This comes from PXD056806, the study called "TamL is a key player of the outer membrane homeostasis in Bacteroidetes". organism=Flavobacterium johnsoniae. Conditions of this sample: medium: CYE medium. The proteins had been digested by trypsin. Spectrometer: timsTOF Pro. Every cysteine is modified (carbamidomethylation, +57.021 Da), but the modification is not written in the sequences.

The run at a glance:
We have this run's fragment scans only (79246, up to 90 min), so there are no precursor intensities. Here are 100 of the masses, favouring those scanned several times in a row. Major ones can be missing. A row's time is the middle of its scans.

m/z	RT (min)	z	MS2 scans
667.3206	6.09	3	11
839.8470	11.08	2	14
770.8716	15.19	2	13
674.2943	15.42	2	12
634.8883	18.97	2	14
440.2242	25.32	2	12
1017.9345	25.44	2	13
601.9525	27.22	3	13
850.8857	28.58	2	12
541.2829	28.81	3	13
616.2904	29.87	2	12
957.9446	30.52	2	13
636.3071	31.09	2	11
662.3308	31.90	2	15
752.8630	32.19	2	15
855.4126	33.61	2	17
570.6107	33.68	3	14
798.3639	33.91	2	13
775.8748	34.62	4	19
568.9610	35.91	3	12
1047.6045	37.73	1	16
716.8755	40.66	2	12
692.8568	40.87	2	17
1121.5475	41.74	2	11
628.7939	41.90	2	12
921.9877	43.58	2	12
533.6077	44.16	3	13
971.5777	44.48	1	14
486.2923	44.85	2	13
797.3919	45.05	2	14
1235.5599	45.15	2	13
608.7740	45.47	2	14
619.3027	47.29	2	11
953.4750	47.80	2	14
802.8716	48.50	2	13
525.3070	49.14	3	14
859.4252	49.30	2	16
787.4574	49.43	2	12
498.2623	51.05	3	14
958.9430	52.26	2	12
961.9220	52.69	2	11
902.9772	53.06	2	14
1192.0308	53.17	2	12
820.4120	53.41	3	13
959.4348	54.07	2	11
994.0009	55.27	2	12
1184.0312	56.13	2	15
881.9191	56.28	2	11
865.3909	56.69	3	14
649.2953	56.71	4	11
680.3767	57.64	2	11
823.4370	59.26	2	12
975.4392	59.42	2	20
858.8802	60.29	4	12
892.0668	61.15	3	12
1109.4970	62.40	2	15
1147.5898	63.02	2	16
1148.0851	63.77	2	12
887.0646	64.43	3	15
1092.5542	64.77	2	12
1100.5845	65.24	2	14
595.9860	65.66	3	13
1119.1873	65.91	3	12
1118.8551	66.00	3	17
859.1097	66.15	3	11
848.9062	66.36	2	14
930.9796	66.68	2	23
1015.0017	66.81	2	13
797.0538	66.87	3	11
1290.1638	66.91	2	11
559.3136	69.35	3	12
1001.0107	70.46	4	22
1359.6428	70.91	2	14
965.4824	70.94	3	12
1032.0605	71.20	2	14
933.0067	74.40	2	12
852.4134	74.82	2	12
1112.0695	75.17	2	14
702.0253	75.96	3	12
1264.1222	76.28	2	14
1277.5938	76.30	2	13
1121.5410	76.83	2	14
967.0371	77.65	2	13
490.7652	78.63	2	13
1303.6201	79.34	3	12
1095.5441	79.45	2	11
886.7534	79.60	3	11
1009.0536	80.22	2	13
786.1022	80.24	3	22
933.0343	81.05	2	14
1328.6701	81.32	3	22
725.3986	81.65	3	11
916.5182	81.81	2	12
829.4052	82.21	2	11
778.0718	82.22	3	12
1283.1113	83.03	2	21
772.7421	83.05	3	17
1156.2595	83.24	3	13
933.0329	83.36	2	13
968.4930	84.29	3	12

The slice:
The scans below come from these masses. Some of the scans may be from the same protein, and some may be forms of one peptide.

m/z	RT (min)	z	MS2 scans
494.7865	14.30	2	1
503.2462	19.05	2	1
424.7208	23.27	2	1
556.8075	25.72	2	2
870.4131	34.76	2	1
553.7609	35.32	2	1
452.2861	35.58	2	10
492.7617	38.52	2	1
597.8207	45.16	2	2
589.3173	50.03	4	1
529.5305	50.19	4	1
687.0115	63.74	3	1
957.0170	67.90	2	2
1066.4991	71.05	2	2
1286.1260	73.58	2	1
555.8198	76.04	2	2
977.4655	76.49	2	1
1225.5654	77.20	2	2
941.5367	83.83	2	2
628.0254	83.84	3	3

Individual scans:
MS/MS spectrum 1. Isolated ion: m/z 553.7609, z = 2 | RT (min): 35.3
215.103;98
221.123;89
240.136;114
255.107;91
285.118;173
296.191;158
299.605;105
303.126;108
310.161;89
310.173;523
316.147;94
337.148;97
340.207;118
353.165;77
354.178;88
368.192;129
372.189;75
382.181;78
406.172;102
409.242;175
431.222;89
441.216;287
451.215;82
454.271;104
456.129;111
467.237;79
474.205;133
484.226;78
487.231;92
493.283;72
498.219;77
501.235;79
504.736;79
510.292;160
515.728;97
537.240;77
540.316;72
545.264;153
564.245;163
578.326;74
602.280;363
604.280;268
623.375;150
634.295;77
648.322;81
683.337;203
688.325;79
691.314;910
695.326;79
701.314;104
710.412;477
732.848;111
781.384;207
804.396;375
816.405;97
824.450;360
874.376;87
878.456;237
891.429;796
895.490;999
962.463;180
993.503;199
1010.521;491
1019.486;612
Explained peaks: 310.173 [y(2)], 441.216 [y(3)], 604.280 [y(4)], 691.314 [y(5)], 804.396 [y(6)], 891.429 [y(7)], 962.463 [y(8)], 1019.486 [y(9)], 303.126 [b(4)], 501.235 [y(9)-H2O++], 285.118 [b(4)-H2O]
Leading candidate: SGASISYMYK [confident]

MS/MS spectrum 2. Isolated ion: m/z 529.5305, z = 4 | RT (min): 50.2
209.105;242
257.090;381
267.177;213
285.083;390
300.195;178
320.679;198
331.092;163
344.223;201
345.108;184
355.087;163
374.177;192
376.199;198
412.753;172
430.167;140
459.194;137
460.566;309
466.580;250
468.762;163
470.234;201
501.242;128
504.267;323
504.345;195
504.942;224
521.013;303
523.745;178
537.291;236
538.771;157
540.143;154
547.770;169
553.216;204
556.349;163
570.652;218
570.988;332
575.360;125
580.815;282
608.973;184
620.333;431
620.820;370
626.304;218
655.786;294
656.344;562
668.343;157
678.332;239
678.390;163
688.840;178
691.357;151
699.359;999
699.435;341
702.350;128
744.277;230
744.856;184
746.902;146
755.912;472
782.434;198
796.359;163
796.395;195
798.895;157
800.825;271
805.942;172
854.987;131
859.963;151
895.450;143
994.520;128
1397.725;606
Explained peaks: 344.223 [y(6)++], 412.753 [y(7)++], 620.333 [y(10)++], 1397.725 [y(12)], 699.359 [y(12)++], 466.580 [y(12)+++], 755.912 [y(13)++], 504.267 [y(13)+++], 537.291 [y(14)+++], 854.987 [y(15)++], 556.349 [y(5)-H2O], 746.902 [y(13)-H2O++], 300.195 [internal VLS], 553.216 [internal HYDH]
Leading candidate: NEYVVLSAHYDHIGIEKK [probable]

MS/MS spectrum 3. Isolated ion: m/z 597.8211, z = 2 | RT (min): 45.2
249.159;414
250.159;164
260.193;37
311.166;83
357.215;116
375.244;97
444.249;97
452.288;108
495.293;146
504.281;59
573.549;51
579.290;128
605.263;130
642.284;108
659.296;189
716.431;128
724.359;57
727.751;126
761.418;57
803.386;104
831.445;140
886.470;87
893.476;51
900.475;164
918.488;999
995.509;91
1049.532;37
Explained peaks: 260.193 [y(2)], 716.431 [y(6)], 831.445 [y(7)], 918.488 [y(8)], 357.215 [y(3)-NH3], 900.475 [y(8)-H2O], 803.386 [b(7)-H2O], 249.159 [a(2)]
Leading candidate: YLSDTQINLK [probable]

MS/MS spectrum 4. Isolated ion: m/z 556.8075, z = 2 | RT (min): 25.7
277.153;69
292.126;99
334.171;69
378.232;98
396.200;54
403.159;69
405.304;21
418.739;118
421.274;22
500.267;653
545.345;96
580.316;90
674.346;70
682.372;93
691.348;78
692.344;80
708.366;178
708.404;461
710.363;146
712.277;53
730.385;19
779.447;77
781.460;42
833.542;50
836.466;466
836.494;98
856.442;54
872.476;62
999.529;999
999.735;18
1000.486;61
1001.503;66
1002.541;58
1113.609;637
Explained peaks: 545.345 [y(4)], 708.404 [y(5)], 779.447 [y(6)], 836.466 [y(7)], 418.739 [y(7)++], 999.529 [y(8)], 500.267 [y(8)++], 277.153 [b(2)], 334.171 [b(3)]
Leading candidate: IYGAYELRK [confident]

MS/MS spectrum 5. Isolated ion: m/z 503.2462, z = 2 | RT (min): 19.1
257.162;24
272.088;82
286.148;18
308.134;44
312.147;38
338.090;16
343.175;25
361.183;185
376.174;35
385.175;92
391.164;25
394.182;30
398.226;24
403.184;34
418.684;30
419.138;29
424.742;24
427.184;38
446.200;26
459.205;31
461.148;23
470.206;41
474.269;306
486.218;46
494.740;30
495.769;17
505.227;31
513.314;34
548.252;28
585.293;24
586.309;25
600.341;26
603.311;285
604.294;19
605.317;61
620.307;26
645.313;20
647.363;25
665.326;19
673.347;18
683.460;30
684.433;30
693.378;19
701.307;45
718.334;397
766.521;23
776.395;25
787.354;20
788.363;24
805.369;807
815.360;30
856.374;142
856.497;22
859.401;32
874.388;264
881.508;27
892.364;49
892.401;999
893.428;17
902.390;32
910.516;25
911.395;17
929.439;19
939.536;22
Explained peaks: 361.183 [y(3)], 474.269 [y(4)], 603.311 [y(5)], 718.334 [y(6)], 805.369 [y(7)], 892.401 [y(8)], 403.184 [b(4)], 645.313 [b(6)], 343.175 [y(3)-H2O], 585.293 [y(5)-H2O], 701.307 [y(6)-NH3], 787.354 [y(7)-H2O], 394.182 [y(7)-H2O++], 874.388 [y(8)-H2O], 385.175 [b(4)-H2O], 494.740 [precursor-NH3++], 419.138 [internal SSDE]
Leading candidate: LSSDELEGR [confident]

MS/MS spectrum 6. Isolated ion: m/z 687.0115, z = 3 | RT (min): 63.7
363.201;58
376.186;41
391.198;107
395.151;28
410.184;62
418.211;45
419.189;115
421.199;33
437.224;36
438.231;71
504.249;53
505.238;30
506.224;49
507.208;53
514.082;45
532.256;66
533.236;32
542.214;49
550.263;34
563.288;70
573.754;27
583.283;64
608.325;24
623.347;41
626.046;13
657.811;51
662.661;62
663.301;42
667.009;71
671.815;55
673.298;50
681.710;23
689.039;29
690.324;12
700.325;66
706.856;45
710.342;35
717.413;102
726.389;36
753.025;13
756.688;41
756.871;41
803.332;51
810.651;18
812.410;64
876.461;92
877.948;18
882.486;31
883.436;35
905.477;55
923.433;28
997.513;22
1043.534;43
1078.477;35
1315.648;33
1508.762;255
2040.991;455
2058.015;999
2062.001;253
Explained peaks: nothing assigned
Leading candidate: no confident match

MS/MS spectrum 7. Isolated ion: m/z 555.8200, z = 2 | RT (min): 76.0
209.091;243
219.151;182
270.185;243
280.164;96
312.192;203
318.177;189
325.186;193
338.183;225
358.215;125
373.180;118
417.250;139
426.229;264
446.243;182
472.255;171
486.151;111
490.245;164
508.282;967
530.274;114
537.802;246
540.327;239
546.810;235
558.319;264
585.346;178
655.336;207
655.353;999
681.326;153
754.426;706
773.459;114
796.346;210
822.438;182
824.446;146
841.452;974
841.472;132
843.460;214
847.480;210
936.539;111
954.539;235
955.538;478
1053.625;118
Explained peaks: 338.183 [y(2)], 508.282 [y(4)], 655.353 [y(5)], 754.426 [y(6)], 841.452 [y(7)], 954.539 [y(8)], 1053.625 [y(9)], 270.185 [b(3)], 773.459 [b(8)], 824.446 [y(7)-NH3], 936.539 [y(8)-H2O], 585.346 [b(6)-H2O], 546.810 [precursor-H2O++], 417.250 [internal VFGL]
Leading candidate: GVLSVFGLYR [confident]

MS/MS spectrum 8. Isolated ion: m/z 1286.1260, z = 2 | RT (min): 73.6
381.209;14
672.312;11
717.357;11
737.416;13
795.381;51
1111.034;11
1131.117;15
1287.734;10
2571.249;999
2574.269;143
Explained peaks: 381.209 [y(3)], 795.381 [y(7)], 2571.249 [precursor]
Leading candidate: IGPTNENTLSADLSYSIPTSESFK [possible]

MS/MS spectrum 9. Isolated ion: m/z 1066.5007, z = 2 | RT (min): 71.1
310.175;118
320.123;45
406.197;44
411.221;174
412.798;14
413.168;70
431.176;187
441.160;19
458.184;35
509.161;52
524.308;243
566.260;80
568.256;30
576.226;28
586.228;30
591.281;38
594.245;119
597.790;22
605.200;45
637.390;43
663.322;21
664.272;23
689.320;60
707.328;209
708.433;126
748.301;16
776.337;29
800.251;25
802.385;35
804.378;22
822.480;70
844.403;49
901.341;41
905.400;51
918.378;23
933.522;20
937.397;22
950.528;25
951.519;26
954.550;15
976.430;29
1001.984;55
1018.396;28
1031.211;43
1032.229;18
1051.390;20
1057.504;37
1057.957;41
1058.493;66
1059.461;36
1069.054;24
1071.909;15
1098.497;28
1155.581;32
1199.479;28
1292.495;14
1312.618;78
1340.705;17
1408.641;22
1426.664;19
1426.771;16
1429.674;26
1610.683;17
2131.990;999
Explained peaks: 310.175 [y(2)], 411.221 [y(3)], 524.308 [y(4)], 637.390 [y(5)], 708.433 [y(6)], 822.480 [y(7)], 950.528 [y(8)], 431.176 [b(4)], 594.245 [b(5)], 707.328 [b(6)], 933.522 [y(8)-NH3], 1408.641 [y(12)-NH3], 413.168 [b(4)-H2O], 576.226 [b(5)-H2O], 689.320 [b(6)-H2O], 918.378 [b(8)-H2O], 1292.495 [b(11)-H2O], 1057.504 [precursor-H2O++], 2131.990 [precursor], 406.197 [internal EYL]
Leading candidate: AETEYLNDDMQNALLTYK [confident]

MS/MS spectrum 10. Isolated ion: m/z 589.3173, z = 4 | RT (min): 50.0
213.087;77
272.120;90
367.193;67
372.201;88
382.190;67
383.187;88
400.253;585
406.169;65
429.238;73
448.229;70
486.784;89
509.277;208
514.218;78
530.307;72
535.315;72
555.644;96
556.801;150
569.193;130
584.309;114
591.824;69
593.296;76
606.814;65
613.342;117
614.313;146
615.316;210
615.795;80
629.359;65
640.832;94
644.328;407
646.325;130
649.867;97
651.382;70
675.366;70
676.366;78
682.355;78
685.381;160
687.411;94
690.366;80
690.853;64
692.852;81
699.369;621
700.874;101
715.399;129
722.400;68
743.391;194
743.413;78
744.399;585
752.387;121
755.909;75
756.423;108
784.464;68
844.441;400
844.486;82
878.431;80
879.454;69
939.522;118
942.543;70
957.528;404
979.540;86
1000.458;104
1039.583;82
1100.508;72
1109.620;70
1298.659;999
Explained peaks: 400.253 [y(4)], 644.328 [y(6)], 743.391 [y(7)], 372.201 [y(7)++], 844.441 [y(8)], 957.528 [y(9)], 715.399 [b(7)], 556.801 [b(11)++], 614.313 [b(12)++], 1298.659 [b(13)], 699.369 [b(14)++], 755.909 [b(15)++], 939.522 [y(9)-H2O], 1039.583 [y(10)-NH3], 1109.620 [y(11)-H2O], 584.309 [b(6)-H2O], 640.832 [b(13)-H2O++], 690.366 [b(14)-H2O++], 690.853 [b(14)-NH3++], 213.087 [internal DP]
Leading candidate: KVGSETIKGDPDAVLTVDEPVGK [probable]

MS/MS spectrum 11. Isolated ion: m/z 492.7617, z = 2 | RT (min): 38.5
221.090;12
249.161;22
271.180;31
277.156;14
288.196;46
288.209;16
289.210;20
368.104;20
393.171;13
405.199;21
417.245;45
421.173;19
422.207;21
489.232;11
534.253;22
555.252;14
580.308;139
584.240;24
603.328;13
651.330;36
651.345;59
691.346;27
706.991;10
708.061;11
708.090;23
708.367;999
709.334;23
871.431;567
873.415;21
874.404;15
Compared with scan 4, the neutral mass is about 128.09 Da lighter. Recurring here: scan 4's b(2). Moved by the same mass: that scan's y(4) to 417.245 (y(3) here), y(5) to 580.308 (y(4) here), y(6) to 651.345 (y(5) here), y(7) to 708.367 (y(6) here), y(8) to 871.431 (y(7) here).
Explained peaks: 417.245 [y(3)], 580.308 [y(4)], 651.345 [y(5)], 708.367 [y(6)], 871.431 [y(7)], 277.156 [b(2)], 691.346 [y(6)-NH3], 249.161 [a(2)], 221.090 [internal YG], 421.173 [internal GAYE]
Leading candidate: IYGAYELR [confident]

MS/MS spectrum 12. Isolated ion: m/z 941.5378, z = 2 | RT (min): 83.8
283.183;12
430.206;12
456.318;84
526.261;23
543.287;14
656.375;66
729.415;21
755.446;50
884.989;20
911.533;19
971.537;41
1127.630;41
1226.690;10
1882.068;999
Explained peaks: 456.318 [y(4)], 729.415 [y(7)], 971.537 [y(9)], 1127.630 [y(11)], 1226.690 [y(12)], 884.989 [y(17)++], 543.287 [b(5)], 656.375 [b(6)], 755.446 [b(7)], 911.533 [b(9)], 526.261 [b(5)-NH3], 1882.068 [precursor], 430.206 [internal PAFN]
Leading candidate: LPAFNIVGVLEGTDPVLK [probable]

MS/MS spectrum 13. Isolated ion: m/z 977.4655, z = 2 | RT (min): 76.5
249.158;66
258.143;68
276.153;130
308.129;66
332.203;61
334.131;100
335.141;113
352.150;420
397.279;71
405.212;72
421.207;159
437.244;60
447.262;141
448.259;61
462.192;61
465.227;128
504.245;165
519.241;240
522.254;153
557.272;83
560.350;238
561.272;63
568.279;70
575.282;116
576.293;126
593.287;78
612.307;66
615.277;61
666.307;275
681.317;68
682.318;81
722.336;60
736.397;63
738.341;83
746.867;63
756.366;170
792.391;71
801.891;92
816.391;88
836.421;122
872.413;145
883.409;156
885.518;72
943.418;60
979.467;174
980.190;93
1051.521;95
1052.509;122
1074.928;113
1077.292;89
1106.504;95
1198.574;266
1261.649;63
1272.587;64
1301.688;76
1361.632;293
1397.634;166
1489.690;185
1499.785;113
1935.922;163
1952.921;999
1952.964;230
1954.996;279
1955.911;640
Explained peaks: 276.153 [y(2)], 519.241 [y(4)], 666.307 [y(5)], 836.421 [y(7)], 1051.521 [y(9)], 1198.574 [y(10)], 1361.632 [y(11)], 681.317 [y(11)++], 1489.690 [y(13)], 801.891 [y(14)++], 883.409 [y(15)++], 352.150 [b(3)], 465.227 [b(4)], 522.254 [b(5)], 593.287 [b(6)], 756.366 [b(7)], 258.143 [y(2)-H2O], 504.245 [b(5)-H2O], 575.282 [b(6)-H2O], 738.341 [b(7)-H2O], 405.212 [internal YLGA], 421.207 [internal SYLG]
Leading candidate: TSYLGAYFTNGLFQDEK [confident]

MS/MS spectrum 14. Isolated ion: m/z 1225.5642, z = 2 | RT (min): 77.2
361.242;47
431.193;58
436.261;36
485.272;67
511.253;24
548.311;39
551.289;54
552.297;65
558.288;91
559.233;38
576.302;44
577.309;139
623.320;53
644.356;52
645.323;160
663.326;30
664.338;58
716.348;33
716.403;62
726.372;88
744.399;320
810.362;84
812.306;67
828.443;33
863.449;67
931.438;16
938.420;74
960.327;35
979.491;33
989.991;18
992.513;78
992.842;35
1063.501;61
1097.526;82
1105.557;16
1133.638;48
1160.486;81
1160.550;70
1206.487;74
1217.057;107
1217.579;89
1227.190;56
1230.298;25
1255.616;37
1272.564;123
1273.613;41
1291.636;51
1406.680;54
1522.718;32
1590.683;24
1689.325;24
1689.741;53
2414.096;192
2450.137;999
Explained peaks: 436.261 [y(4)], 551.289 [y(5)], 1272.564 [y(11)], 576.302 [b(5)], 663.326 [b(6)], 863.449 [b(8)], 1291.636 [b(12)], 1406.680 [b(13)], 558.288 [b(5)-H2O], 645.323 [b(6)-H2O], 744.399 [b(7)-H2O], 1160.550 [b(11)-H2O], 1273.613 [b(12)-H2O], 548.311 [a(5)], 1217.057 [precursor-NH3++]
Leading candidate: TLDFVSVTDAELDNDTYDAAFK [probable]

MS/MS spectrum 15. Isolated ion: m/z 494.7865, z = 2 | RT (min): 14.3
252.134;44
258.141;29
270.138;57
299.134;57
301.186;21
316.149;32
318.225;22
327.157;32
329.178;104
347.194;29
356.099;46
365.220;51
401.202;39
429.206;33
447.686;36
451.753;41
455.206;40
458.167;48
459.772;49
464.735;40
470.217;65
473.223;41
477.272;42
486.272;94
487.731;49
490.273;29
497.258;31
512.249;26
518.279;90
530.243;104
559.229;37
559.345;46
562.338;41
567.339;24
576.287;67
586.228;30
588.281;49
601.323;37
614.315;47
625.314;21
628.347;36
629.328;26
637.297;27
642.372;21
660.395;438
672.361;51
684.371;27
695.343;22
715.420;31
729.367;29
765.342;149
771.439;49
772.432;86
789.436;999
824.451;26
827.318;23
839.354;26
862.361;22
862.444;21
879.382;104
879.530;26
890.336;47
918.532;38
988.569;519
Explained peaks: 559.345 [y(5)], 660.395 [y(6)], 789.436 [y(7)], 329.178 [b(3)], 672.361 [b(6)], 729.367 [b(7)], 642.372 [y(6)-H2O], 771.439 [y(7)-H2O], 824.451 [b(8)-H2O], 301.186 [a(3)], 486.272 [precursor-NH3++], 988.569 [precursor], 401.202 [internal TLEG], 473.223 [internal ETLE]
Leading candidate: AKETLEGIK [confident]

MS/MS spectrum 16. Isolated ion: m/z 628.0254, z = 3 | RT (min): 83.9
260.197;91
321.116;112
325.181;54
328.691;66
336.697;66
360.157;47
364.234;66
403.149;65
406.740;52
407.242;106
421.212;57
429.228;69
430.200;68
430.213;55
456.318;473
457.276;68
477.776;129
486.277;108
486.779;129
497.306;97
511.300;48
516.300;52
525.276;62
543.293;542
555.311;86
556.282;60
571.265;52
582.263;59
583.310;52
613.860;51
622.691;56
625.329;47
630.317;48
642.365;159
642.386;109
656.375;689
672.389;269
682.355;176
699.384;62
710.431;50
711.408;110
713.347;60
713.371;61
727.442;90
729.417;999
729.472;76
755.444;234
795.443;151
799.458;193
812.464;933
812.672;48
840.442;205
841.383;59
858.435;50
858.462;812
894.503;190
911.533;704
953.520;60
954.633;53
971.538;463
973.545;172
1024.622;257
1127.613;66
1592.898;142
The same neutral mass as scan 12, at another charge and at about the same time. The peaks in common include that scan's b(5), b(6), b(7), b(9), y(4), y(7), y(9) and y(11).
Explained peaks: 260.197 [y(2)], 456.318 [y(4)], 672.389 [y(6)], 336.697 [y(6)++], 729.417 [y(7)], 858.462 [y(8)], 971.538 [y(9)], 486.277 [y(9)++], 1127.613 [y(11)], 613.860 [y(12)++], 543.293 [b(5)], 656.375 [b(6)], 755.444 [b(7)], 812.464 [b(8)], 911.533 [b(9)], 1024.622 [b(10)], 711.408 [y(7)-H2O], 840.442 [y(8)-H2O], 421.212 [y(8)-NH3++], 953.520 [y(9)-H2O], 555.311 [y(11)-H2O++], 525.276 [b(5)-H2O], 795.443 [b(8)-NH3], 894.503 [b(9)-NH3], 642.365 [internal PAFNIV], 486.779 [y(9)++ M+1]
Leading candidate: LPAFNIVGVLEGTDPVLK [confident]

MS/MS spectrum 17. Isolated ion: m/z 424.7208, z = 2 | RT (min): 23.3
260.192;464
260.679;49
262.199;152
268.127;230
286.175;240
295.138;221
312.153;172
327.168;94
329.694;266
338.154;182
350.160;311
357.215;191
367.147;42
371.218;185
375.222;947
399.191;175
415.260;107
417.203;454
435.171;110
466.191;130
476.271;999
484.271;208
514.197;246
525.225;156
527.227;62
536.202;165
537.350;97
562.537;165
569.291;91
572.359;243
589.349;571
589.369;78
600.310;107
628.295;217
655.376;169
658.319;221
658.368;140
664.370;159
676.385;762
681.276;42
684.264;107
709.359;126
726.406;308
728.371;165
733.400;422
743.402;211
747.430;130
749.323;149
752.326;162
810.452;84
Explained peaks: 260.192 [y(2)], 375.222 [y(3)], 476.271 [y(4)], 589.349 [y(5)], 676.385 [y(6)], 733.400 [y(7)], 357.215 [y(3)-H2O], 286.175 [y(5)-H2O++], 658.368 [y(6)-H2O], 329.694 [y(6)-H2O++]
Leading candidate: DGSLTDIK [confident]

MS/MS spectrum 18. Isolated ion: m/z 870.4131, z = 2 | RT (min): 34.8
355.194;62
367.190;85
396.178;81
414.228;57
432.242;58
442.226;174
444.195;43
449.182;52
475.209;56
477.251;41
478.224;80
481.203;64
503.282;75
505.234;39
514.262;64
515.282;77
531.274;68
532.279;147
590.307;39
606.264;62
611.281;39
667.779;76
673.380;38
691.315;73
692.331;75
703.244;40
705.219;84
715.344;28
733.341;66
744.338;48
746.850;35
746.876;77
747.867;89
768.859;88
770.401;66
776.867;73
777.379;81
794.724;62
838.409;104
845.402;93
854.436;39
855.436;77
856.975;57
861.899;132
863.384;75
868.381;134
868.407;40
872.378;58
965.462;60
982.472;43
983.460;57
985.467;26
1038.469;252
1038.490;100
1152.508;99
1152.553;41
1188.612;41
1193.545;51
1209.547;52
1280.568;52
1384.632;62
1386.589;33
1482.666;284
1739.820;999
Explained peaks: 611.281 [y(5)], 868.381 [y(7)], 1038.490 [y(9)], 1152.508 [y(10)], 1209.547 [y(11)], 1280.568 [y(12)], 691.315 [y(13)++], 1482.666 [y(14)], 531.274 [b(6)], 733.341 [y(14)-NH3++], 442.226 [b(5)-H2O], 854.436 [b(10)-H2O], 855.436 [b(10)-NH3], 983.460 [b(11)-H2O], 1384.632 [b(15)-H2O], 503.282 [a(6)], 861.899 [precursor-NH3++]
Leading candidate: GSITTAGNGLEQDGTYR [confident]

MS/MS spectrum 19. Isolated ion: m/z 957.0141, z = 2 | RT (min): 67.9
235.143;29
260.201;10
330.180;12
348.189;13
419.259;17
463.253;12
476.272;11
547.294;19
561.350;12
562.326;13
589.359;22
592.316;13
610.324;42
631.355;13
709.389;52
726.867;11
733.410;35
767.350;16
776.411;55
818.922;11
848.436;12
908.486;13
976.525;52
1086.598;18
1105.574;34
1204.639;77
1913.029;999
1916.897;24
Relative to scan 17, the neutral mass is about 1064.59 Da heavier. The peaks in common include that scan's y(4), y(5) and y(7).
Explained peaks: 260.201 [y(2)], 476.272 [y(4)], 589.359 [y(5)], 733.410 [y(7)], 848.436 [y(8)], 976.525 [y(9)], 1105.574 [y(10)], 1204.639 [y(11)], 776.411 [y(14)++], 463.253 [b(4)], 610.324 [b(5)], 709.389 [b(6)], 592.316 [b(5)-H2O], 818.922 [b(15)-NH3++], 235.143 [a(2)], 1913.029 [precursor], 330.180 [internal VTF-H2O], 348.189 [internal VTF]
Leading candidate: VYVTFVVEKDGSLTDIK [confident]

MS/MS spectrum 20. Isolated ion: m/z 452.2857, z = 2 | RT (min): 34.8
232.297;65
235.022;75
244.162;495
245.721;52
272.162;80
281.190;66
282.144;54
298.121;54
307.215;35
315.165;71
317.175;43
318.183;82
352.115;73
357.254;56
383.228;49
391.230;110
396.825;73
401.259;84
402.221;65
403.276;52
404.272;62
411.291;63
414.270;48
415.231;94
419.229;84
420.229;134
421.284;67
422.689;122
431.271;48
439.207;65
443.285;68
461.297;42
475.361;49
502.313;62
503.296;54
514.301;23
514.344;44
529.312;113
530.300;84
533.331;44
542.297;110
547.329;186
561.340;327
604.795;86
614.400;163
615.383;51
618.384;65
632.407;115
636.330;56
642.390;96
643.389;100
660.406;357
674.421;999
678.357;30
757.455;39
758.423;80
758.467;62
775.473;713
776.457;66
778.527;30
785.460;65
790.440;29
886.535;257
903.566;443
Explained peaks: 244.162 [y(2)], 357.254 [y(3)], 561.340 [y(5)], 674.421 [y(6)], 775.473 [y(7)], 547.329 [b(5)], 660.406 [b(6)], 757.455 [b(7)], 383.228 [b(4)-NH3], 529.312 [b(5)-H2O], 530.300 [b(5)-NH3], 642.390 [b(6)-H2O], 643.389 [b(6)-NH3], 443.285 [precursor-H2O++], 903.566 [precursor], 272.162 [internal TIG], 318.183 [internal IGF], 415.231 [internal GFLP], 419.229 [internal TIGF]
Leading candidate: KTIGFLPK [confident]

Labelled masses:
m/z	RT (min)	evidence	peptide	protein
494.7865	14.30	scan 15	AKETLEGIK	rbfA
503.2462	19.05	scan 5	LSSDELEGR	Peptidase family M28 (A0A1M5LFZ9)
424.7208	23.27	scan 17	DGSLTDIK	Outer membrane transport energization protein TonB (A0A1M5T6L6)
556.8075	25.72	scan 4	IYGAYELRK	Outer membrane transport energization protein TonB (A0A1M5T6L6)
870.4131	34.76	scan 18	GSITTAGNGLEQDGTYR	Hypothetical lipoprotein (A5FBZ6)
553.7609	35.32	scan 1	SGASISYMYK	Hypothetical lipoprotein (A5FBZ6)
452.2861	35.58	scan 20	KTIGFLPK	Peptidase family M28 (A0A1M5LFZ9)
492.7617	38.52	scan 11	IYGAYELR	Outer membrane transport energization protein TonB (A0A1M5T6L6)
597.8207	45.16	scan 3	YLSDTQINLK	Rod shape determining protein RodA (A0A1M5GN81)
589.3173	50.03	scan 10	KVGSETIKGDPDAVLTVDEPVGK	Outer membrane transport energization protein TonB (A0A1M5T6L6)
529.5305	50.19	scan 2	NEYVVLSAHYDHIGIEKK	Peptidase family M28 (A0A1M5LFZ9)
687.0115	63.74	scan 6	not assigned	-
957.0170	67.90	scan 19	VYVTFVVEKDGSLTDIK	Outer membrane transport energization protein TonB (A0A1M5T6L6)
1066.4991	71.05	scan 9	AETEYLNDDMQNALLTYK	Tetratricopeptide TPR_2 repeat protein (A5FHQ3)
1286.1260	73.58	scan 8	IGPTNENTLSADLSYSIPTSESFK (uncertain)	Type IX secretion system membrane protein, PorP/SprF family (A0A1M5G651), if the peptide is right
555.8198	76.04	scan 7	GVLSVFGLYR	Type IX secretion system membrane protein, PorP/SprF family (A0A1M5G651)
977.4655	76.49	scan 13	TSYLGAYFTNGLFQDEK	Hypothetical lipoprotein (A5FBZ6)
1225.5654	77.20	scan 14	TLDFVSVTDAELDNDTYDAAFK	Tetratricopeptide TPR_2 repeat protein (A5FHQ3)
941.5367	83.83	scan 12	LPAFNIVGVLEGTDPVLK	Peptidase family M28 (A0A1M5LFZ9)
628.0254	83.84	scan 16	LPAFNIVGVLEGTDPVLK	Peptidase family M28 (A0A1M5LFZ9)

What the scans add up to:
- Scans 1, 13 and 18: 3 peptides of Hypothetical lipoprotein (Fjoh_4268, A5FBZ6). These scans cover residues 64-80, 142-151 and 238-254 of its 412 residues.
- Scans 2, 5, 12, 16 and 20: 4 peptides of Peptidase family M28 (SAMN05444388_103440, A0A1M5LFZ9). These scans cover residues 52-60, 99-134 and 240-247 of its 325 residues.
- Scans 4, 10, 11, 17 and 19: 5 peptides of Outer membrane transport energization protein TonB (SAMN05444388_11110, A0A1M5T6L6). These scans cover residues 21-29, 130-152 and 204-220 of its 267 residues.
- Scans 9 and 14: 2 peptides of Tetratricopeptide TPR_2 repeat protein (Fjoh_2246, A5FHQ3). These scans cover residues 469-486 and 710-731 of its 1004 residues.